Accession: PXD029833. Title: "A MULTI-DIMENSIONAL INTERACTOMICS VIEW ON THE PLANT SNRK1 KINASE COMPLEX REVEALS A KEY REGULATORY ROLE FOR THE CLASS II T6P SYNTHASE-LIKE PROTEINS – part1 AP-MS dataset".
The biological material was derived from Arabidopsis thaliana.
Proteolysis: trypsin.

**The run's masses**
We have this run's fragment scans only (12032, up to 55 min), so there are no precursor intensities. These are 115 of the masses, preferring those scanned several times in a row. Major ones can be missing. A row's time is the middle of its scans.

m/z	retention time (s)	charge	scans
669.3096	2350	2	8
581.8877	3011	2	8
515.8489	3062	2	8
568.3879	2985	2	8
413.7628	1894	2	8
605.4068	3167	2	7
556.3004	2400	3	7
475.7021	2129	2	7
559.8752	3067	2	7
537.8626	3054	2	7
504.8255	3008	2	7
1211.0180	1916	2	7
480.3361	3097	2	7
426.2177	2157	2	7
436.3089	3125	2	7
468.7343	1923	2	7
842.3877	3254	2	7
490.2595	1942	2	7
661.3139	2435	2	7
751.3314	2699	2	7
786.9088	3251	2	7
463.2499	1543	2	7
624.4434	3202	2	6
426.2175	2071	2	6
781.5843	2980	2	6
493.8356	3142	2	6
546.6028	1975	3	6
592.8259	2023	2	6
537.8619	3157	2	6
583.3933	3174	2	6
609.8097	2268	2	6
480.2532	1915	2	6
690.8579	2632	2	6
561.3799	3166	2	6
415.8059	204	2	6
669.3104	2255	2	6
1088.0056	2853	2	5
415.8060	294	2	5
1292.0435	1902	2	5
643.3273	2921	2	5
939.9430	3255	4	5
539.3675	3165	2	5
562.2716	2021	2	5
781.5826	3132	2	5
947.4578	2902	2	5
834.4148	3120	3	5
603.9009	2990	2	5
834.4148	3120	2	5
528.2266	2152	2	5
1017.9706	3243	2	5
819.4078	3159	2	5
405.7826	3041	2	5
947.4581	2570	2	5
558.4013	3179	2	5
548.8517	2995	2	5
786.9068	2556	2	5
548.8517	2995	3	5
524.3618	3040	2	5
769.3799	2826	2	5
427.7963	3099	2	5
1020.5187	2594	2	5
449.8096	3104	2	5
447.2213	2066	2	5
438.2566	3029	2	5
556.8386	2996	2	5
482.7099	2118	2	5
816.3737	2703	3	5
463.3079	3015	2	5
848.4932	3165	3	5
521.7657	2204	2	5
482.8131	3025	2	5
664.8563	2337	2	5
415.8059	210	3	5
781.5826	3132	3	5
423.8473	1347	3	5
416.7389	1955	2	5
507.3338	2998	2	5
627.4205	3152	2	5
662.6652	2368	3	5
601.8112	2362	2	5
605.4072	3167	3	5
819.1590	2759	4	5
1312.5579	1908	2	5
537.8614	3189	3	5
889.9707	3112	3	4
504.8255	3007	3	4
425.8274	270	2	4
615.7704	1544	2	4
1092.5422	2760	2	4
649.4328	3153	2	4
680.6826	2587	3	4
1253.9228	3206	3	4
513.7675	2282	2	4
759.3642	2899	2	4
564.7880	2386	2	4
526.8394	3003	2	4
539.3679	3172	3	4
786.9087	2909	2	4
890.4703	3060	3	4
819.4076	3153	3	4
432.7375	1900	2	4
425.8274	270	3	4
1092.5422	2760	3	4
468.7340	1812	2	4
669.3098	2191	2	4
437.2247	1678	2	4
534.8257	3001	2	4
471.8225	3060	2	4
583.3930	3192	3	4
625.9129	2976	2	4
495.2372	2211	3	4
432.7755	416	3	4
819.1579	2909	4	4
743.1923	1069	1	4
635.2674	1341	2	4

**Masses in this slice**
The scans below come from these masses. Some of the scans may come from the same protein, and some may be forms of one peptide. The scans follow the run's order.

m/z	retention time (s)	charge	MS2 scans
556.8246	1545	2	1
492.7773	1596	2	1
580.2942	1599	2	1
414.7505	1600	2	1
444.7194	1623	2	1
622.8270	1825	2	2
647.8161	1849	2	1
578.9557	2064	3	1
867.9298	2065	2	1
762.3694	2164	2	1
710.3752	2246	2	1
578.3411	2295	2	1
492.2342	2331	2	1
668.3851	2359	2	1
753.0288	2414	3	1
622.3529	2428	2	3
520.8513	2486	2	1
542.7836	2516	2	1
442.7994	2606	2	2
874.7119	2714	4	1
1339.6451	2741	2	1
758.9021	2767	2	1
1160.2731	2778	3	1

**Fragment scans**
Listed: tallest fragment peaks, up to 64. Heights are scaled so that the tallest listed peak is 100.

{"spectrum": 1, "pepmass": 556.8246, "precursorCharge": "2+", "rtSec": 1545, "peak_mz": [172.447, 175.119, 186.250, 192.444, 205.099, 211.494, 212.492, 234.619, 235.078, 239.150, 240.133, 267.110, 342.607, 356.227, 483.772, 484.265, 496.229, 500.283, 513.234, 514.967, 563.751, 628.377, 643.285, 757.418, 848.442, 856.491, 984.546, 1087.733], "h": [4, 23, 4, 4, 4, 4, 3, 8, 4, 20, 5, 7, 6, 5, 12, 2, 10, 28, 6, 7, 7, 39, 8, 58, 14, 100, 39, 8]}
Assignments: y1 at 175.119; b2-H2O at 239.150; b2-NH3 at 240.133; b3 at 356.227; y8-H2O^2+ at 483.772; y8-NH3^2+ at 484.265; y4 at 500.283; y5 at 628.377; y6 at 757.418; y7 at 856.491; y8 at 984.546
Sequence: KQVEKPVER
ID confidence: firm, 99%
From: hypothetical protein (AT9943_LOCUS7311, A0A7G2E7Z7)

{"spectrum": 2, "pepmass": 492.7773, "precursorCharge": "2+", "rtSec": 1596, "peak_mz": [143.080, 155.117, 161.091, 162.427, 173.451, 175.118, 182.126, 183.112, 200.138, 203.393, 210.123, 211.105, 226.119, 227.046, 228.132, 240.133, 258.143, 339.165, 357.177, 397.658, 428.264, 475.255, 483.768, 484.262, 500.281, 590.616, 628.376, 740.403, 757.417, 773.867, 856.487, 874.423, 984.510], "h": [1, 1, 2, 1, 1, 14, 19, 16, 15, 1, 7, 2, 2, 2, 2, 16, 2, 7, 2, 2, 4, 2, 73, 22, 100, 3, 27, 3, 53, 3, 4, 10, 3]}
Compared with scan 1, this peptide measures about 128.09 Da lighter. Recurring here: that scan's y1, y4, y5, y6 and y7. Moved by the same mass: that scan's b3 to 228.132 (b2 here).
Assignments: y1 at 175.118; a2 at 200.138; b2-H2O at 210.123; b2-NH3 at 211.105; b2 at 228.132; int(EK-H2O) at 240.133; int(EK) at 258.143; b3-H2O at 339.165; b3 at 357.177; parent-H2O^2+ at 483.768; parent-NH3^2+ at 484.262; y4 at 500.281; y5 at 628.376; y6 at 757.417; y7 at 856.487
Sequence: QVEKPVER
ID confidence: firm, 99%
From: hypothetical protein (AT9943_LOCUS7311, A0A7G2E7Z7)

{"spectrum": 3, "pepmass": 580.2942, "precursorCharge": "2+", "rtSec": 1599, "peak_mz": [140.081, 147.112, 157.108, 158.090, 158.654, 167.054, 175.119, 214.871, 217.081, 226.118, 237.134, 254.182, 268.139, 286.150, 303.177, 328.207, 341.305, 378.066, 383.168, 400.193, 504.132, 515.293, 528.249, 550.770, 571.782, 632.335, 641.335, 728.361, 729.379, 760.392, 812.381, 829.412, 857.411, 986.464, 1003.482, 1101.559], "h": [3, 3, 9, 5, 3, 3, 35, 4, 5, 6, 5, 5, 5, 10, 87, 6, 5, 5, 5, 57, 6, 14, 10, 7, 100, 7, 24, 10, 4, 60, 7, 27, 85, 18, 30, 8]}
Assignments: y1-H2O at 157.108; y1-NH3 at 158.090; y1 at 175.119; int(SE) at 217.081; b2-NH3 at 268.139; y2-NH3 at 286.150; y2 at 303.177; b3-NH3 at 383.168; b3 at 400.193; b4 at 528.249; parent-NH3^2+ at 571.782; y5 at 632.335; b5 at 641.335; b6 at 728.361; y6 at 760.392; a7 at 829.412; b7 at 857.411; y8 at 1003.482
Sequence: RQDQISEQR
ID confidence: firm, 99%
From: DEAD-box ATP-dependent RNA helicase 21 (RH21, P93008)

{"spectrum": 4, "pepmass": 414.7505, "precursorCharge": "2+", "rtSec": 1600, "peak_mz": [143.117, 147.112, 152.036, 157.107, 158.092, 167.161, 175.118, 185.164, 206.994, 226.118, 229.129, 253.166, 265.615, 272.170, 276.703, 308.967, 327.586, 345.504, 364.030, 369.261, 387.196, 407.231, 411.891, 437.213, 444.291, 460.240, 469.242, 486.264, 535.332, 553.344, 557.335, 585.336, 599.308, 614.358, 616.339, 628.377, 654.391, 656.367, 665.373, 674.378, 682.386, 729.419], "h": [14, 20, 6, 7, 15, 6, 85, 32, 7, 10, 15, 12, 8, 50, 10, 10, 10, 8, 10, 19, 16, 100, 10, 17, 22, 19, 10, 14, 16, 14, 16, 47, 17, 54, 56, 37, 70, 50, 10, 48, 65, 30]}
Assignments: y1 at 147.112; a2 at 185.164; b3 at 369.261; y4 at 460.240; b5-H2O at 535.332; b5 at 553.344; y5-NH3 at 599.308; y5 at 616.339; a6 at 654.391; b6 at 682.386; y6 at 729.419
Sequence: VIRPSEK
ID confidence: good, 95%
From: DEAD-box ATP-dependent RNA helicase 21 (RH21, P93008)

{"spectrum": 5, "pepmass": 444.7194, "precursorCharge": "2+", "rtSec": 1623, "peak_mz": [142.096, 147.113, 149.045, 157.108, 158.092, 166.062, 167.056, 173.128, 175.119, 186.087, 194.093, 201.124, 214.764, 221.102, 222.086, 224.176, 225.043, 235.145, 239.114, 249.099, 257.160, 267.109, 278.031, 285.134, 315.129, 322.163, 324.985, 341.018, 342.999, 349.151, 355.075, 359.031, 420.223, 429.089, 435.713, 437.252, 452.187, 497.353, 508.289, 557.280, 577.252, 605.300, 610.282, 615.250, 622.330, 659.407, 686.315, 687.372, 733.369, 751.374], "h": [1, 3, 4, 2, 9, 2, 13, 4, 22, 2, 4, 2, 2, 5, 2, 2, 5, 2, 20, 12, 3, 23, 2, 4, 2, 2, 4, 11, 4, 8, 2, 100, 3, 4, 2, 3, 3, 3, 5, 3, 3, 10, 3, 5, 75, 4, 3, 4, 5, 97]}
Assignments: y1-H2O at 157.108; y1-NH3 at 158.092; y1 at 175.119; int(NA) at 186.087; a2 at 239.114; b2-H2O at 249.099; y2-NH3 at 257.160; b2 at 267.109; int(ENA) at 315.129; b6-NH3^2+ at 349.151; y3-NH3 at 420.223; parent-H2O^2+ at 435.713; y3 at 437.252; b4 at 452.187; y4 at 508.289; y5-NH3 at 605.300; b5 at 615.250; y5 at 622.330; y6-H2O at 733.369; y6 at 751.374
Sequence: HENAYVR
ID confidence: firm, 99%
From: Stearoyl-[acyl-carrier-protein] 9-desaturase 6, chloroplastic (S-ACP-DES6, Q84VY3)

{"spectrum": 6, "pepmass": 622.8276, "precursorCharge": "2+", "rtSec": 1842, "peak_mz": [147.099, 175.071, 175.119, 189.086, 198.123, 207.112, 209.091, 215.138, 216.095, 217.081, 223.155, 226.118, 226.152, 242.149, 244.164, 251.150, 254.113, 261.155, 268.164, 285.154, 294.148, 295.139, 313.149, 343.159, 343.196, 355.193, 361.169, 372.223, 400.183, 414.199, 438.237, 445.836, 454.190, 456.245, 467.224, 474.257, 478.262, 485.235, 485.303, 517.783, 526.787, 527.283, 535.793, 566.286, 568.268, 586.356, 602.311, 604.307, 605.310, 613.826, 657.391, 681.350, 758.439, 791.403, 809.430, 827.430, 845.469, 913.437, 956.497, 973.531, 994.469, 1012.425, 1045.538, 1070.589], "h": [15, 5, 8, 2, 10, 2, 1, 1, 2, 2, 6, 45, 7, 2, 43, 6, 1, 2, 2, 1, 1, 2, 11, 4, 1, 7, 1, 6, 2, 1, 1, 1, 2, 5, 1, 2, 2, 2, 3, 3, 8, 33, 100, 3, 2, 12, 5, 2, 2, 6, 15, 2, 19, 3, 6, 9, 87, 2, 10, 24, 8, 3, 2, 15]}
Assignments: b2 at 175.071; int(ST) at 189.086; int(PQ-CO) at 198.123; int(TL) at 215.138; int(PQ) at 226.118; y2-H2O at 226.152; int(LQ) at 242.149; y2 at 244.164; b3-H2O at 254.113; int(SPQ-H2O) at 295.139; int(SPQ) at 313.149; int(TLQ) at 343.196; y3-NH3 at 355.193; int(STAT) at 361.169; y3 at 372.223; b4 at 400.183; int(PQST) at 414.199; y9-H2O^2+ at 478.262; int(PQSTA) at 485.235; y4 at 485.303; y10-H2O^2+ at 526.787; y10-NH3^2+ at 527.283; y10^2+ at 535.793; y5 at 586.356; parent-H2O^2+ at 613.826; y6 at 657.391; y7 at 758.439; y8 at 845.469; y9-NH3 at 956.497; y9 at 973.531; y10 at 1070.589
Sequence: SSPQSTATLQPK
ID confidence: firm, 99%
From: AAA-type ATPase family protein (At1g24290, O48696)

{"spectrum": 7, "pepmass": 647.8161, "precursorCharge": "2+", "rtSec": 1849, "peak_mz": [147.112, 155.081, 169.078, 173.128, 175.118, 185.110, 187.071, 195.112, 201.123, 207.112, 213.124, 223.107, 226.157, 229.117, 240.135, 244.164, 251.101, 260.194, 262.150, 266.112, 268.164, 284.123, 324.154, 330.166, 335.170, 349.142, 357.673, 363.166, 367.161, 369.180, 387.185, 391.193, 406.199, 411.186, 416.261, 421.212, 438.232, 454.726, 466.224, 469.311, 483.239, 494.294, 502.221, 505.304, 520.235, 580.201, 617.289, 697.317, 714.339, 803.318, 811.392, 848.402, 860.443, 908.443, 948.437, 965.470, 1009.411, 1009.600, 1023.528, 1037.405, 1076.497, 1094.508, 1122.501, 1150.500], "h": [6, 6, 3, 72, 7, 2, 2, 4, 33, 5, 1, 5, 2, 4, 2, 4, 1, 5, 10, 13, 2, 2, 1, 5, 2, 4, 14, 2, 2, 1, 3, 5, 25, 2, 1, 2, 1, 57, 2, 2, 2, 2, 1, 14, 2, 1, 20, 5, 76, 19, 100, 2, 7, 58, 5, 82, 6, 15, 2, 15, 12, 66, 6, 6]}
Assignments: int(GP) at 155.081; a2 at 173.128; y1 at 175.118; int(EG) at 187.071; int(PP) at 195.112; b2 at 201.123; int(VE) at 229.117; y2 at 262.150; int(EGP-H2O) at 266.112; int(EGP) at 284.123; int(PPE) at 324.154; b3 at 330.166; y6^2+ at 357.673; b4-H2O at 369.180; b4 at 387.185; y3 at 391.193; y7^2+ at 406.199; y8^2+ at 454.726; b5-H2O at 466.224; y9^2+ at 483.239; y4-H2O at 502.221; y4 at 520.235; y5 at 617.289; y6-NH3 at 697.317; y6 at 714.339; y7 at 811.392; y8 at 908.443; y9-NH3 at 948.437; y9 at 965.470; y10-H2O at 1076.497; y10 at 1094.508
Sequence: TVEGPPPPEESR
ID confidence: firm, 99%
From: Small nuclear ribonucleoprotein-associated protein (At4g20440, A0A384KCA8)

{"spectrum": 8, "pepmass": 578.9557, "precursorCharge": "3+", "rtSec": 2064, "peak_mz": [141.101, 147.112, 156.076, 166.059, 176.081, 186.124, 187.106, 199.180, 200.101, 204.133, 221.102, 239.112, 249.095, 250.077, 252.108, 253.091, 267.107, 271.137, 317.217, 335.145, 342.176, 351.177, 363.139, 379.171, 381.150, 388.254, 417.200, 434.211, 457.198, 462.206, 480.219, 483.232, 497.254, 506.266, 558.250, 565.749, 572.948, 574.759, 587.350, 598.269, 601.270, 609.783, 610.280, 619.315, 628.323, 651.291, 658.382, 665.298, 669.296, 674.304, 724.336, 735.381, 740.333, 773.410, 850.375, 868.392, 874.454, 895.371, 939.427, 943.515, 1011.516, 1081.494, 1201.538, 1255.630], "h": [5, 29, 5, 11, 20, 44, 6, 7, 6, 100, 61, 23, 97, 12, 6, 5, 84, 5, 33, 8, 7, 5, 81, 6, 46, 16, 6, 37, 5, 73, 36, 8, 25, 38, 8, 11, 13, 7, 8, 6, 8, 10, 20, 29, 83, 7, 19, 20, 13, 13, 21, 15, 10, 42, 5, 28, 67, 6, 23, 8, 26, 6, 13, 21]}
Assignments: y1 at 147.112; y2-H2O at 186.124; y2-NH3 at 187.106; int(AQ) at 200.101; y2 at 204.133; a2 at 239.112; b2-H2O at 249.095; int(HN) at 252.108; b2 at 267.107; int(AAQ) at 271.137; y3 at 317.217; int(AAQA) at 342.176; int(HNV) at 351.177; b3-H2O at 363.139; b3 at 381.150; y4 at 388.254; b4-H2O at 462.206; b4 at 480.219; int(PFHT) at 483.232; y10-H2O^2+ at 497.254; y10^2+ at 506.266; b10-H2O^2+ at 565.749; parent-H2O^3+ at 572.948; b10^2+ at 574.759; y6 at 587.350; b11-H2O^2+ at 601.270; b11^2+ at 610.280; y12-H2O^2+ at 619.315; y12^2+ at 628.323; y7 at 658.382; b12-H2O^2+ at 665.298; int(PFHTDA) at 669.296; b12^2+ at 674.304; b6 at 724.336; y8 at 773.410; y9 at 874.454; y10 at 1011.516; b11-H2O at 1201.538; y12 at 1255.630
Sequence: EHNVPFHTDAAQAIGK
ID confidence: firm, 99%
From: Cysteine desulfurase, mitochondrial (NIFS1, O49543)

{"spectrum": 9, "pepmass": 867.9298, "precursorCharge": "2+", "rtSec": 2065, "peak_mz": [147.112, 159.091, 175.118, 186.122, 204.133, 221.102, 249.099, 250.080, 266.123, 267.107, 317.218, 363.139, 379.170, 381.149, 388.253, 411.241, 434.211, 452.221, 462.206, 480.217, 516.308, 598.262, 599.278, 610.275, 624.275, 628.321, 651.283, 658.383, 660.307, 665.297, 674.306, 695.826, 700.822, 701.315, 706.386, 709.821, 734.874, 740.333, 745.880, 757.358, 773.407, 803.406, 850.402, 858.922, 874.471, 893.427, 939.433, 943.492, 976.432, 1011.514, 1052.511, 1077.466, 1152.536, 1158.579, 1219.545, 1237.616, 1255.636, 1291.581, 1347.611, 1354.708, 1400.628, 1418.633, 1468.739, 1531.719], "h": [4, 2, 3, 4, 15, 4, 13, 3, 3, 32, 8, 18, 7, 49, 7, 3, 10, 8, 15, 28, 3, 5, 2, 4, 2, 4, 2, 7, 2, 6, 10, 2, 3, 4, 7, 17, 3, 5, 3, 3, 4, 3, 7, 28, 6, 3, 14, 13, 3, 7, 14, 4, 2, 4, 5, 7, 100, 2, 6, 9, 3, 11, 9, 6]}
Same neutral mass as scan 8, in a different charge state and at about the same time. Recurring here: scan 8's y2, y3, y4, y7, y8, y10, y12 and y12^2+.
Assignments: y1 at 147.112; y2-H2O at 186.122; y2 at 204.133; b2-H2O at 249.099; b2 at 267.107; y3 at 317.218; b3-H2O at 363.139; b3 at 381.149; y4 at 388.253; a4 at 452.221; b4-H2O at 462.206; b4 at 480.217; y5 at 516.308; int(PFHTD) at 598.262; b11^2+ at 610.275; y12^2+ at 628.321; y7 at 658.383; b12-H2O^2+ at 665.297; b12^2+ at 674.306; b13-H2O^2+ at 700.822; b13-NH3^2+ at 701.315; b13^2+ at 709.821; y14^2+ at 734.874; b14-H2O^2+ at 757.358; y8 at 773.407; y15^2+ at 803.406; parent-H2O^2+ at 858.922; y10 at 1011.514; b9 at 1077.466; y11 at 1158.579; b11 at 1219.545; y12-H2O at 1237.616; y12 at 1255.636; b12 at 1347.611; y13 at 1354.708; b13-H2O at 1400.628; b13 at 1418.633; y14 at 1468.739; b14 at 1531.719
Sequence: EHNVPFHTDAAQAIGK
ID confidence: firm, 99%
From: Cysteine desulfurase, mitochondrial (NIFS1, O49543)

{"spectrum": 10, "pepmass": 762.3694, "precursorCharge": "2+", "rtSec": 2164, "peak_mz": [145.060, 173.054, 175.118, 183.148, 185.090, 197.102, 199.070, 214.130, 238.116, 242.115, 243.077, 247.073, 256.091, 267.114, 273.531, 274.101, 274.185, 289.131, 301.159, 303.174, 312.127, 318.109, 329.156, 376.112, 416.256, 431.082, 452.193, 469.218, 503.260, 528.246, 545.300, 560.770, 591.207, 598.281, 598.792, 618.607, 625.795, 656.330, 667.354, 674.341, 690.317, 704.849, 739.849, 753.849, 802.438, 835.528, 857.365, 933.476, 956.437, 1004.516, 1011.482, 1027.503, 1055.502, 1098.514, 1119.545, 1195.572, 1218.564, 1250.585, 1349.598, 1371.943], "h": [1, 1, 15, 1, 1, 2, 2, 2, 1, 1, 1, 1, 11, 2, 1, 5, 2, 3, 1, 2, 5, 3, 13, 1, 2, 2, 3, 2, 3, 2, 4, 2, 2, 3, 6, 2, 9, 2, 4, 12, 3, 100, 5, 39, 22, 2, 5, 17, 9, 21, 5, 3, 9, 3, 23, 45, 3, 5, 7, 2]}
Assignments: a2 at 145.060; b2 at 173.054; y1 at 175.118; int(PS) at 185.090; y2-NH3 at 289.131; a3 at 301.159; b3-NH3 at 312.127; b3 at 329.156; y3-NH3 at 452.193; y3 at 469.218; y11^2+ at 598.281; y5 at 667.354; y13^2+ at 704.849; parent-NH3^2+ at 753.849; b9 at 857.365; b10 at 956.437; y9 at 1011.482; a11 at 1027.503; b11 at 1055.502; y10 at 1098.514; y11 at 1195.572; b12 at 1218.564; b13 at 1349.598
Sequence: N[Deamidated]GRPSGSAEVVYMR
ID confidence: firm, 99%
From: THO complex subunit 4C (ALY3, Q94EH8)

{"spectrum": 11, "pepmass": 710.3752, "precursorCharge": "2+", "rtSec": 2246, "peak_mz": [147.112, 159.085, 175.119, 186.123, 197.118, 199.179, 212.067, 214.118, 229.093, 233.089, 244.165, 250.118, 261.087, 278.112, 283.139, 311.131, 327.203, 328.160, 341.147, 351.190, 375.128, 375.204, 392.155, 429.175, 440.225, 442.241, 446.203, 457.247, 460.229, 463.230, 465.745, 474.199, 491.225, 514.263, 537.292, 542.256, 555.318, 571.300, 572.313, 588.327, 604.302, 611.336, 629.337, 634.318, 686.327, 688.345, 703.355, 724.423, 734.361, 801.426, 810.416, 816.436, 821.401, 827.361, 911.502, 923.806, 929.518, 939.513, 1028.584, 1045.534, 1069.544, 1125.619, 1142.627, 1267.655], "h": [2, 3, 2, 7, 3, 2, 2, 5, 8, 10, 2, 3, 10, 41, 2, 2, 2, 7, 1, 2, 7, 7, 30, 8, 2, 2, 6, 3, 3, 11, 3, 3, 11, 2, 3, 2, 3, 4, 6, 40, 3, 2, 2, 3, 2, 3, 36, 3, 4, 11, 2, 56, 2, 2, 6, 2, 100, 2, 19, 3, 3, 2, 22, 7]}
Assignments: y1 at 147.112; int(NV-CO) at 186.123; int(NV) at 214.118; int(NN) at 229.093; a2 at 250.118; b2-NH3 at 261.087; b2 at 278.112; int(NVL) at 327.203; int(NNV) at 328.160; b3-NH3 at 375.128; y3 at 375.204; b3 at 392.155; int(LDGR) at 442.241; a4 at 463.230; b4-NH3 at 474.199; b4 at 491.225; b9-H2O^2+ at 514.263; y5-NH3 at 571.300; y5 at 588.327; b5 at 604.302; y6-NH3 at 686.327; y6 at 703.355; y7 at 816.436; y8-H2O at 911.502; y8 at 929.518; y9 at 1028.584; b9 at 1045.534; y10 at 1142.627
Sequence: YNNVLLDGRPMK
ID confidence: firm, 99%
From: THO complex subunit 4C (ALY3, Q94EH8)

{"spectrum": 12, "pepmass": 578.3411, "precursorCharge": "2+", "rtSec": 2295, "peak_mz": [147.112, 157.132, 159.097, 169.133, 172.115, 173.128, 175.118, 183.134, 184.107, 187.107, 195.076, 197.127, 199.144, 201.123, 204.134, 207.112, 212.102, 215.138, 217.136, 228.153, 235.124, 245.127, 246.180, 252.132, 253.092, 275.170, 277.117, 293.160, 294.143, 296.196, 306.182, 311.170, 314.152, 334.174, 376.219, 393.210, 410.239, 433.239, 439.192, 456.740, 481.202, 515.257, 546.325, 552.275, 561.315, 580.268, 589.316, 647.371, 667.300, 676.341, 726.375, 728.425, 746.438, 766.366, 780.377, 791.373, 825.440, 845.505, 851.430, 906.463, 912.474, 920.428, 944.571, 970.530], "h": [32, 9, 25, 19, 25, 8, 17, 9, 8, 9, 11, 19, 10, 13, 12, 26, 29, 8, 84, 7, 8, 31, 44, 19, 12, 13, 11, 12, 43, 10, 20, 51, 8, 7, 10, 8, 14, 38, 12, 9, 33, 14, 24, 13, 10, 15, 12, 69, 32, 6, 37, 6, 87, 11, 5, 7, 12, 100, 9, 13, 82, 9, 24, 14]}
Assignments: y1 at 147.112; int(PV-CO) at 169.133; int(VT-CO) at 173.128; a2 at 184.107; y2-NH3 at 187.107; b2-NH3 at 195.076; int(PV) at 197.127; int(VV) at 199.144; int(VT) at 201.123; y2 at 204.134; b2 at 212.102; int(TI) at 215.138; y3 at 275.170; b3-H2O at 293.160; b3-NH3 at 294.143; int(PVV) at 296.196; b3 at 311.170; y4 at 376.219; b4-NH3 at 393.210; b4 at 410.239; y5 at 433.239; y6 at 546.325; y7 at 647.371; y8-H2O at 728.425; y8 at 746.438; y9 at 845.505; y10 at 944.571
Sequence: NPVVVTIGTAGK
ID confidence: firm, 99%
From: DEAD-box ATP-dependent RNA helicase 21 (RH21, P93008)
Another precursor seems to contribute: MISVHDLDVK (2+, m/z 578.81): y2 at 246.180; y5 at 589.316; y6 at 726.375; y7 at 825.440; y8 at 912.474

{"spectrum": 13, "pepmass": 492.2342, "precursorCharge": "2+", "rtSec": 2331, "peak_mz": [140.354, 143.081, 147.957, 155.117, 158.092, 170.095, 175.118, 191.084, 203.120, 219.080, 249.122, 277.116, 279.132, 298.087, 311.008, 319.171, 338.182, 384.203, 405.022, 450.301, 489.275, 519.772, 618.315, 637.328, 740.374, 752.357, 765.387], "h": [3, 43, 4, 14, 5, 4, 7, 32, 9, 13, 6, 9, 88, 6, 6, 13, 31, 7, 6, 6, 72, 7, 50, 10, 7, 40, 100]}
Assignments: y1-NH3 at 158.092; y1 at 175.118; a2 at 191.084; b2 at 219.080; int(FE-CO) at 249.122; int(FE) at 277.116; y3 at 319.171; y5 at 489.275; y6 at 618.315; y7 at 765.387
Sequence: SMFEGIGSR
ID confidence: firm, 99%
From: DEAD-box ATP-dependent RNA helicase 53, mitochondrial (RH53, Q9LUW5)

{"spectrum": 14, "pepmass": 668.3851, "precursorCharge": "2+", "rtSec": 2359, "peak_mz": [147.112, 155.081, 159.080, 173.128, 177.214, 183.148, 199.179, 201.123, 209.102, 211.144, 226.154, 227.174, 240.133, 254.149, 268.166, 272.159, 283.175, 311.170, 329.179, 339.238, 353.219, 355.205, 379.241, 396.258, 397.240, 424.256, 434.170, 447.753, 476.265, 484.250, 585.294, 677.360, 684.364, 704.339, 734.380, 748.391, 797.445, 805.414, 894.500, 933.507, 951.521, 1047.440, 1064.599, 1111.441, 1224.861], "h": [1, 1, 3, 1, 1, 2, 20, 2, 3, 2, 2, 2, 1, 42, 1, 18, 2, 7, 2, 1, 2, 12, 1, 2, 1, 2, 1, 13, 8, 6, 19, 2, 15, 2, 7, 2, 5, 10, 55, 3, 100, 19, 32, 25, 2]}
Assignments: y1 at 147.112; int(GP) at 155.081; int(PL-CO) at 183.148; int(II-CO) at 199.179; y2-NH3 at 201.123; int(HA) at 209.102; int(PL) at 211.144; int(II) at 227.174; b3-H2O at 254.149; int(IGP) at 268.166; b3 at 272.159; y3 at 355.205; b5-H2O at 424.256; y8^2+ at 447.753; y9^2+ at 476.265; y4 at 484.250; y5 at 585.294; int(PLVTEH) at 677.360; y6 at 684.364; y7 at 797.445; y8 at 894.500; y9-H2O at 933.507; y9 at 951.521; y10 at 1064.599
Sequence: ASIIGPLVTEHAK
ID confidence: firm, 99%
From: DEAD-box ATP-dependent RNA helicase 53, mitochondrial (RH53, Q9LUW5)

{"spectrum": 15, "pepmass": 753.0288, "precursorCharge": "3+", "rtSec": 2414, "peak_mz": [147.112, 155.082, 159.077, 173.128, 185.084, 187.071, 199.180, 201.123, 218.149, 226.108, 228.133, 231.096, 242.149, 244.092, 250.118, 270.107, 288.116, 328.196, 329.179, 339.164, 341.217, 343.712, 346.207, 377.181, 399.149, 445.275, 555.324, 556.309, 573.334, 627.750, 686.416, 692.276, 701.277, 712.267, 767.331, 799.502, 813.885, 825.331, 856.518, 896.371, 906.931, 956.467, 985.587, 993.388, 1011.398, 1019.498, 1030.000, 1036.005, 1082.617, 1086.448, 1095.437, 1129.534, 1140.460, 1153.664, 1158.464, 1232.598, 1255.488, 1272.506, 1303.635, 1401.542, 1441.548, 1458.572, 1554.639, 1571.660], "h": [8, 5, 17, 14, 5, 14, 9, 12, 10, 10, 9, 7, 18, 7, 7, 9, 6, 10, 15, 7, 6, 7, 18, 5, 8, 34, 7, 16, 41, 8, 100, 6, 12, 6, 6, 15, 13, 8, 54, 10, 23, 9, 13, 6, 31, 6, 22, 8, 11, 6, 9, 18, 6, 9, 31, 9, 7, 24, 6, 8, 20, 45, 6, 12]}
Assignments: y1 at 147.112; a2 at 159.077; b2 at 187.071; y2-NH3 at 201.123; y2 at 218.149; int(QV) at 228.133; int(TE) at 231.096; int(IQ) at 242.149; int(NE) at 244.092; b3-H2O at 270.107; b3 at 288.116; y3-H2O at 328.196; y3-NH3 at 329.179; int(IQV) at 341.217; y6^2+ at 343.712; y3 at 346.207; b4-H2O at 399.149; y4 at 445.275; y5-NH3 at 556.309; y5 at 573.334; b11-H2O^2+ at 627.750; y6 at 686.416; b12-H2O^2+ at 692.276; b12^2+ at 701.277; b7 at 767.331; y7 at 799.502; y8 at 856.518; b8 at 896.371; b9-H2O at 993.388; b9 at 1011.398; y18^2+ at 1036.005; b10-H2O at 1140.460; b10 at 1158.464; b11-NH3 at 1255.488; b11 at 1272.506; b12 at 1401.542; b13-NH3 at 1441.548; b13 at 1458.572; b14-NH3 at 1554.639; b14 at 1571.660
Sequence: DATEVNHEDFNEGIIQVQAK
ID confidence: firm, 99%
From: 26S proteasome regulatory subunit 6A homolog A (RPT5A, Q9SEI2) (or a close relative)

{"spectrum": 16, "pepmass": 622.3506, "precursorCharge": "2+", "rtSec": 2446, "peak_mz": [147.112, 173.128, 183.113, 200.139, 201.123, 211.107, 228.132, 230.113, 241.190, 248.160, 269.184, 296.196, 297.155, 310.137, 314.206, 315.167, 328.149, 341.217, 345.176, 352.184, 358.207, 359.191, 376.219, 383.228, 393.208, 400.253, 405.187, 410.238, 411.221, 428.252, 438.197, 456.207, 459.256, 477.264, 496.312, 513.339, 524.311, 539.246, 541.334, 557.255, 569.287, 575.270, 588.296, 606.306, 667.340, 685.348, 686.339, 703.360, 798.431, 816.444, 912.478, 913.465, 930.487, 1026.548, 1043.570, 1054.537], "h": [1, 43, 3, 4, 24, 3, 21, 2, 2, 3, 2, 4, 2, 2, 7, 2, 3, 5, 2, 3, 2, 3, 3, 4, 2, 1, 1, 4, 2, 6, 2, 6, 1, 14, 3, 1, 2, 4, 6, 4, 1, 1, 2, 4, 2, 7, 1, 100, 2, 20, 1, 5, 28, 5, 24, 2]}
Assignments: y1 at 147.112; a2 at 173.128; b2-H2O at 183.113; y2-H2O at 200.139; b2 at 201.123; int(IN) at 228.132; b3-H2O at 296.196; b3 at 314.206; y3-H2O at 315.167; y7^2+ at 359.191; a4 at 400.253; b4-H2O at 410.238; b4-NH3 at 411.221; b4 at 428.252; b8 at 798.431; y8 at 816.444; y9-H2O at 912.478; y9-NH3 at 913.465; y9 at 930.487; b10 at 1026.548; y10 at 1043.570
Sequence: TVINVPSSLDAK
ID confidence: good, 90%
From: Uncharacterized protein (AXX17_At3g32600, A0A178V7G7)

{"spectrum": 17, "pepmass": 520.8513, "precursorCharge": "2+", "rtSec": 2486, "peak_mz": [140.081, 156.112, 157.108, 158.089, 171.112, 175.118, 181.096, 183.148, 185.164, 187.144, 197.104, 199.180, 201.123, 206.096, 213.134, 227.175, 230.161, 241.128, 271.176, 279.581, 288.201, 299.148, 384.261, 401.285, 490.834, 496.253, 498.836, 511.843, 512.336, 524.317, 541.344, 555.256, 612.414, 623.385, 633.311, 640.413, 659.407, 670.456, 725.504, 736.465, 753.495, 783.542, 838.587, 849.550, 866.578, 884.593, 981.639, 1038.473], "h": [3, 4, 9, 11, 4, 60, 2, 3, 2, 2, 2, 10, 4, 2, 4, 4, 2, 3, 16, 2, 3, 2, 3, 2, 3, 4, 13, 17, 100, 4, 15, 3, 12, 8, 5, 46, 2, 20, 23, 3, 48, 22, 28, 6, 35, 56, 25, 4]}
Assignments: y1-H2O at 157.108; y1-NH3 at 158.089; int(LG) at 171.112; y1 at 175.118; int(LL-CO) at 199.180; int(LL) at 227.175; a2 at 230.161; b2-NH3 at 241.128; b5^2+ at 271.176; y2 at 288.201; y3-NH3 at 384.261; y3 at 401.285; parent-H2O^2+ at 511.843; parent-NH3^2+ at 512.336; b5-NH3 at 524.317; b5 at 541.344; a6 at 612.414; b6-NH3 at 623.385; b6 at 640.413; y6 at 670.456; a7 at 725.504; b7-NH3 at 736.465; b7 at 753.495; y7 at 783.542; a8 at 838.587; b8-NH3 at 849.550; b8 at 866.578; y8 at 884.593
Sequence: RTLGLVLLR
ID confidence: firm, 99%
From: Small nuclear ribonucleoprotein-associated protein (At4g20440, A0A384KCA8)

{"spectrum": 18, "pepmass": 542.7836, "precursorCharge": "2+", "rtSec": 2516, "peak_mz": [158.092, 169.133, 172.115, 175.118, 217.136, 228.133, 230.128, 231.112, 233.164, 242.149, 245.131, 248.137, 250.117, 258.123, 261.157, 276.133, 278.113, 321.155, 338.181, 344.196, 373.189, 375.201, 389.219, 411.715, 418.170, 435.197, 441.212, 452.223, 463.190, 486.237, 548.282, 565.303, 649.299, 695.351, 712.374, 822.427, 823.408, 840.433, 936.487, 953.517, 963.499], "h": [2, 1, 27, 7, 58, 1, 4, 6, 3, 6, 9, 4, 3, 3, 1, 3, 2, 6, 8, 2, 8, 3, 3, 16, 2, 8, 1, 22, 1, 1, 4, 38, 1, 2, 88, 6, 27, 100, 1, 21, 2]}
Assignments: y1-NH3 at 158.092; y1 at 175.118; a2 at 217.136; int(IN) at 228.133; int(FI-CO) at 233.164; int(LQ) at 242.149; b2 at 245.131; int(QF-CO) at 248.137; int(NY-CO) at 250.117; int(FI) at 261.157; int(QF) at 276.133; int(NY) at 278.113; y2-NH3 at 321.155; y2 at 338.181; b3 at 373.189; int(FIN) at 375.201; int(LQF) at 389.219; y3-NH3 at 435.197; y3 at 452.223; y4-NH3 at 548.282; y4 at 565.303; y5-NH3 at 695.351; y5 at 712.374; y6-NH3 at 823.408; y6 at 840.433; y7-NH3 at 936.487; y7 at 953.517
Sequence: MLQFINYR
ID confidence: firm, 99%
From: Small nuclear ribonucleoprotein-associated protein (At4g20440, A0A384KCA8)

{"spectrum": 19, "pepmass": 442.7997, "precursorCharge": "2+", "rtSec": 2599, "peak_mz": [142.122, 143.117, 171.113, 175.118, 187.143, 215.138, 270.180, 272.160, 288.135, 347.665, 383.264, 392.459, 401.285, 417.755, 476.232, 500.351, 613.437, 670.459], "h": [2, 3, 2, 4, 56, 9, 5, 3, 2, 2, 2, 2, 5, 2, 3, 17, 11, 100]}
Relative to scan 17, this peptide measures about 156.10 Da lighter. Recurring here: that scan's y1, y3 and y6.
Assignments: int(LG-CO) at 143.117; int(LG) at 171.113; y1 at 175.118; a2 at 187.143; b2 at 215.138; int(GLV) at 270.180; b3 at 272.160; int(LGLV) at 383.264; y3 at 401.285; y4 at 500.351; y5 at 613.437; y6 at 670.459
Sequence: TLGLVLLR
ID confidence: firm, 99%
From: Small nuclear ribonucleoprotein-associated protein (At4g20440, A0A384KCA8)

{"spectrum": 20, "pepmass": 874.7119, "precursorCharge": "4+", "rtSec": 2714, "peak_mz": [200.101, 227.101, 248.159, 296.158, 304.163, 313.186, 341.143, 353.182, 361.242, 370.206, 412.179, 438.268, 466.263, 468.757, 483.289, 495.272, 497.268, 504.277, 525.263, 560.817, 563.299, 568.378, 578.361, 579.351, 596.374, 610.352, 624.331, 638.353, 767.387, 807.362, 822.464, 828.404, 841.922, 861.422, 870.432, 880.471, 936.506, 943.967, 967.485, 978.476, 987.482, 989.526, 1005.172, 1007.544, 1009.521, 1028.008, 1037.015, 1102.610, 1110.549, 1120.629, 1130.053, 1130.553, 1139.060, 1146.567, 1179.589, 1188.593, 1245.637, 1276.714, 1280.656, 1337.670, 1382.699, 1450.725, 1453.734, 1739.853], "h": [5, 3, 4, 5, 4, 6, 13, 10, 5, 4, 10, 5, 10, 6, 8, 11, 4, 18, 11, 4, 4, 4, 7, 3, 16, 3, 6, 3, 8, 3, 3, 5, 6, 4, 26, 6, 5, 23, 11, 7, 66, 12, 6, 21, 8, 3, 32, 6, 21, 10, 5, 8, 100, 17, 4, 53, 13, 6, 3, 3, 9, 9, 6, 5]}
Assignments: b2 at 200.101; int(PE) at 227.101; y2 at 248.159; b3-NH3 at 296.158; int(VGF) at 304.163; b3 at 313.186; int(PEN) at 341.143; b4-NH3 at 353.182; y3 at 361.242; b4 at 370.206; int(PENA) at 412.179; b5-NH3 at 466.263; b5 at 483.289; int(PENAL) at 525.263; y5 at 563.299; a6 at 568.378; b6-H2O at 578.361; b6-NH3 at 579.351; b6 at 596.374; int(PENALV) at 624.331; y7 at 767.387; b8 at 822.464; y15^2+ at 841.922; y16-H2O^2+ at 861.422; y16^2+ at 870.432; y8 at 880.471; b9 at 936.506; y17^2+ at 943.967; y27^3+ at 967.485; y18-H2O^2+ at 978.476; y18^2+ at 987.482; b10-H2O at 989.526; y28^3+ at 1005.172; b10 at 1007.544; y9 at 1009.521; y19-H2O^2+ at 1028.008; y19^2+ at 1037.015; b11-H2O at 1102.610; y20^2+ at 1110.549; b11 at 1120.629; y21-H2O^2+ at 1130.053; y21-NH3^2+ at 1130.553; y21^2+ at 1139.060; y10 at 1146.567; y22-H2O^2+ at 1179.589; y22^2+ at 1188.593; y11 at 1245.637; b13 at 1276.714; y24^2+ at 1280.656; y25^2+ at 1337.670; y12 at 1382.699; y27^2+ at 1450.725; y13 at 1453.734; y16 at 1739.853
Sequence: QAIGLLPENALVGFVSFGTQAHVHELGFSDLTK
ID confidence: firm, 99%
From: Protein transport protein SEC23 B (SEC23B, Q8H0S3)

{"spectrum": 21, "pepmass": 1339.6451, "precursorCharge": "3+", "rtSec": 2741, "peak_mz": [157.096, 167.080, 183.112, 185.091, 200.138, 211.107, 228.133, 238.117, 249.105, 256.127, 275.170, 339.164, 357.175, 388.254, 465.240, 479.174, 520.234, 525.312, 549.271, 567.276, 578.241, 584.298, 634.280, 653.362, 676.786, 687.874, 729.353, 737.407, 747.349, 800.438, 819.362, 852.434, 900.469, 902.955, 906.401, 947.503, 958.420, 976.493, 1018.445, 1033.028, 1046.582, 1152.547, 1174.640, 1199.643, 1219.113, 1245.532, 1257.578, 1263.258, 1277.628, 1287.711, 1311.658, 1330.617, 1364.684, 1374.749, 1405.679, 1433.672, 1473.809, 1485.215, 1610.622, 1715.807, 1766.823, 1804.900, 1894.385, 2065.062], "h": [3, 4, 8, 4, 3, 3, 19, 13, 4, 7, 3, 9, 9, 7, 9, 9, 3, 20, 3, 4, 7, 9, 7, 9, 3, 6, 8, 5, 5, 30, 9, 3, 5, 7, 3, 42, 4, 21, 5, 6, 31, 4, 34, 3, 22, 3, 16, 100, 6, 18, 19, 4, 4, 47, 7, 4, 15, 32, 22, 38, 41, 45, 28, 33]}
Assignments: int(PS-CO) at 157.096; int(PS-H2O) at 167.080; int(PS) at 185.091; a2 at 200.138; b2-NH3 at 211.107; b2 at 228.133; int(PSA-H2O) at 238.117; int(PSA) at 256.127; y2 at 275.170; int(PSAT) at 357.175; y3 at 388.254; b5-H2O at 465.240; int(FTDD) at 479.174; int(PSATY) at 520.234; y4 at 525.312; b6-NH3 at 567.276; b6 at 584.298; int(PSATYN) at 634.280; y5 at 653.362; y11^2+ at 687.874; b7-H2O at 729.353; y12^2+ at 737.407; y6 at 800.438; y14^2+ at 852.434; y15^2+ at 902.955; y7 at 947.503; b9-NH3 at 958.420; y16^2+ at 976.493; y17^2+ at 1033.028; y8 at 1046.582; y9 at 1174.640; y21^2+ at 1219.113; b12-NH3 at 1245.532; y34^3+ at 1263.258; y10 at 1287.711; y23^2+ at 1311.658; y11 at 1374.749; y12 at 1473.809; y26^2+ at 1485.215; y31^2+ at 1766.823; y15 at 1804.900; y34^2+ at 1894.385; y17 at 2065.062
Sequence: LNPSATYNNASEMNAGSDIIFTDDVSLQVFFQHLQK selected as M+2
ID confidence: firm, 99%
From: Protein transport protein SEC23 B (SEC23B, Q8H0S3)

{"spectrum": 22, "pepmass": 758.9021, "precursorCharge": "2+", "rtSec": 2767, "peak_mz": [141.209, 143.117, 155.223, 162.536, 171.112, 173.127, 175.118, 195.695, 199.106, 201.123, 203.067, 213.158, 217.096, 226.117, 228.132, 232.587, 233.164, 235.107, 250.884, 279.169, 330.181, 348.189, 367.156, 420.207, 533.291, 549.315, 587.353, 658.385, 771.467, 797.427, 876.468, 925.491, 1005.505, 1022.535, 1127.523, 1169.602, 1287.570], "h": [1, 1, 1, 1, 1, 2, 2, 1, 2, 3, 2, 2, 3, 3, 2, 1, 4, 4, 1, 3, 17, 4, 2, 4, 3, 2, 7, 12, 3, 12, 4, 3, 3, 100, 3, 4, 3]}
Assignments: int(SL-CO) at 173.127; y1 at 175.118; int(SL) at 201.123; b2-H2O at 217.096; int(PQ) at 226.117; int(NL) at 228.132; b2 at 235.107; b3-H2O at 330.181; b3 at 348.189; y4 at 549.315; y6 at 797.427; y7 at 925.491; y8-NH3 at 1005.505; y8 at 1022.535; y9 at 1169.602
Sequence: FSLFPQFTFNLR
ID confidence: firm, 99%
From: Protein transport protein SEC23 B (SEC23B, Q8H0S3)

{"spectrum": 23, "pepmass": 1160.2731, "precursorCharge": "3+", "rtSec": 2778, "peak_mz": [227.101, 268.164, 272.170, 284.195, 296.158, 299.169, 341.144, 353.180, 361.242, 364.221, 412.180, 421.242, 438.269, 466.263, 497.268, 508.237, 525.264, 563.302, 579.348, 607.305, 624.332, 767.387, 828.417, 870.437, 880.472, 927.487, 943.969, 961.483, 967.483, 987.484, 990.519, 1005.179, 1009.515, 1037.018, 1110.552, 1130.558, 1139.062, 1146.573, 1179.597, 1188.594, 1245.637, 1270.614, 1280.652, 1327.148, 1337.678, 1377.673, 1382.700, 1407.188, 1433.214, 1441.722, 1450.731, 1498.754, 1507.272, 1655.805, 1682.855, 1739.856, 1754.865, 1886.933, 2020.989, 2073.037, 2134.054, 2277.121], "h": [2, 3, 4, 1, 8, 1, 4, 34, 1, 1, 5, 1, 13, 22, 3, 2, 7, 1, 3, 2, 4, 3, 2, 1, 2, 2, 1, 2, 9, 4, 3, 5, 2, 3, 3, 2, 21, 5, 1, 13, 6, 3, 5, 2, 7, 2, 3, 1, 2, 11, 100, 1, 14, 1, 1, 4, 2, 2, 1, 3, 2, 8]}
Compared with scan 20, this peptide measures about 17.02 Da lighter. Recurring here: scan 20's y18^2+, y19^2+, y20^2+, y21^2+, y22^2+, y24^2+, y25^2+ and y27^2+. Moved by the same mass: that scan's b3 to 296.158, b4 to 353.180, b5 to 466.263, b6 to 579.348, b10 to 990.519.
Assignments: int(PE) at 227.101; a3 at 268.164; int(IGL) at 284.195; b3 at 296.158; int(NAL) at 299.169; int(PEN) at 341.144; b4 at 353.180; y3 at 361.242; int(PENA) at 412.180; a5 at 438.269; b5 at 466.263; int(PENAL) at 525.264; y5 at 563.302; b6 at 579.348; int(PENALV) at 624.332; y7 at 767.387; y16^2+ at 870.437; y8 at 880.472; y17^2+ at 943.969; y18^2+ at 987.484; b10 at 990.519; y9 at 1009.515; y19^2+ at 1037.018; y20^2+ at 1110.552; y21-NH3^2+ at 1130.558; y21^2+ at 1139.062; y10 at 1146.573; y22-H2O^2+ at 1179.597; y22^2+ at 1188.594; y11 at 1245.637; y24^2+ at 1280.652; y25^2+ at 1337.678; y12 at 1382.700; y27-H2O^2+ at 1441.722; y27^2+ at 1450.731; y28-NH3^2+ at 1498.754; y28^2+ at 1507.272; y15 at 1682.855; y16 at 1739.856; y17 at 1886.933; y19 at 2073.037; y21 at 2277.121
Sequence: [Gln->pyro-Glu]-QAIGLLPENALVGFVSFGTQAHVHELGFSDLTK
ID confidence: firm, 99%
From: Protein transport protein SEC23 B (SEC23B, Q8H0S3)

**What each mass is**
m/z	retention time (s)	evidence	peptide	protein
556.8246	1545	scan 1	KQVEKPVER	hypothetical protein (A0A7G2E7Z7)
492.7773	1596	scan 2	QVEKPVER	hypothetical protein (A0A7G2E7Z7)
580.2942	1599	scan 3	RQDQISEQR	RH21
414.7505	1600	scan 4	VIRPSEK	RH21
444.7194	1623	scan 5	HENAYVR	S-ACP-DES6
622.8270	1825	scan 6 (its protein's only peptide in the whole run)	SSPQSTATLQPK	AAA-type ATPase family protein (O48696) (rests on one peptide)
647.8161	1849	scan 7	TVEGPPPPEESR	Small nuclear ribonucleoprotein-associated protein (A0A384KCA8)
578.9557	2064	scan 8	EHNVPFHTDAAQAIGK	NIFS1
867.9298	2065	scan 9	EHNVPFHTDAAQAIGK	NIFS1
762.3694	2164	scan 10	N[Deamidated]GRPSGSAEVVYMR	ALY3
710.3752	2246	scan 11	YNNVLLDGRPMK	ALY3
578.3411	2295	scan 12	NPVVVTIGTAGK	RH21
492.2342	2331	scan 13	SMFEGIGSR	RH53
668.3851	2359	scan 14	ASIIGPLVTEHAK	RH53
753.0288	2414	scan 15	DATEVNHEDFNEGIIQVQAK	RPT5A (or a close relative)
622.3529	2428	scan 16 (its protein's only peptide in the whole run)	TVINVPSSLDAK	Uncharacterized protein (A0A178V7G7) (rests on one peptide)
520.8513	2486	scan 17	RTLGLVLLR	Small nuclear ribonucleoprotein-associated protein (A0A384KCA8)
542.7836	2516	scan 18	MLQFINYR	Small nuclear ribonucleoprotein-associated protein (A0A384KCA8)
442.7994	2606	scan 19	TLGLVLLR	Small nuclear ribonucleoprotein-associated protein (A0A384KCA8)
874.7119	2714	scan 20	QAIGLLPENALVGFVSFGTQAHVHELGFSDLTK	SEC23B
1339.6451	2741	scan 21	LNPSATYNNASEMNAGSDIIFTDDVSLQVFFQHLQK selected as M+2	SEC23B
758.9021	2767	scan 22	FSLFPQFTFNLR	SEC23B
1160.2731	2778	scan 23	[Gln->pyro-Glu]-QAIGLLPENALVGFVSFGTQAHVHELGFSDLTK	SEC23B

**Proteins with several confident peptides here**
- Scans 1 and 2: 2 peptides of hypothetical protein (AT9943_LOCUS7311, A0A7G2E7Z7). These scans cover residues 1152-1160 of its 2347 residues.
- Scans 3, 4 and 12: 3 peptides of DEAD-box ATP-dependent RNA helicase 21 (RH21, P93008). These scans cover residues 41-49, 177-183 and 535-546 of its 733 residues.
- Scans 7, 17, 18 and 19: 4 peptides of Small nuclear ribonucleoprotein-associated protein (At4g20440, A0A384KCA8). These scans cover residues 9-16, 67-75 and 83-94 of its 257 residues.
- Scans 10 and 11: 2 peptides of THO complex subunit 4C (ALY3, Q94EH8). These scans cover residues 143-156 and 167-178 of its 295 residues.
- Scans 13 and 14: 2 peptides of DEAD-box ATP-dependent RNA helicase 53, mitochondrial (RH53, Q9LUW5). These scans cover residues 336-348 and 485-493 of its 616 residues.
- Scans 20, 21, 22 and 23: 3 peptides of Protein transport protein SEC23 B (SEC23B, Q8H0S3). These scans cover residues 166-198, 595-606 and 743-778 of its 783 residues.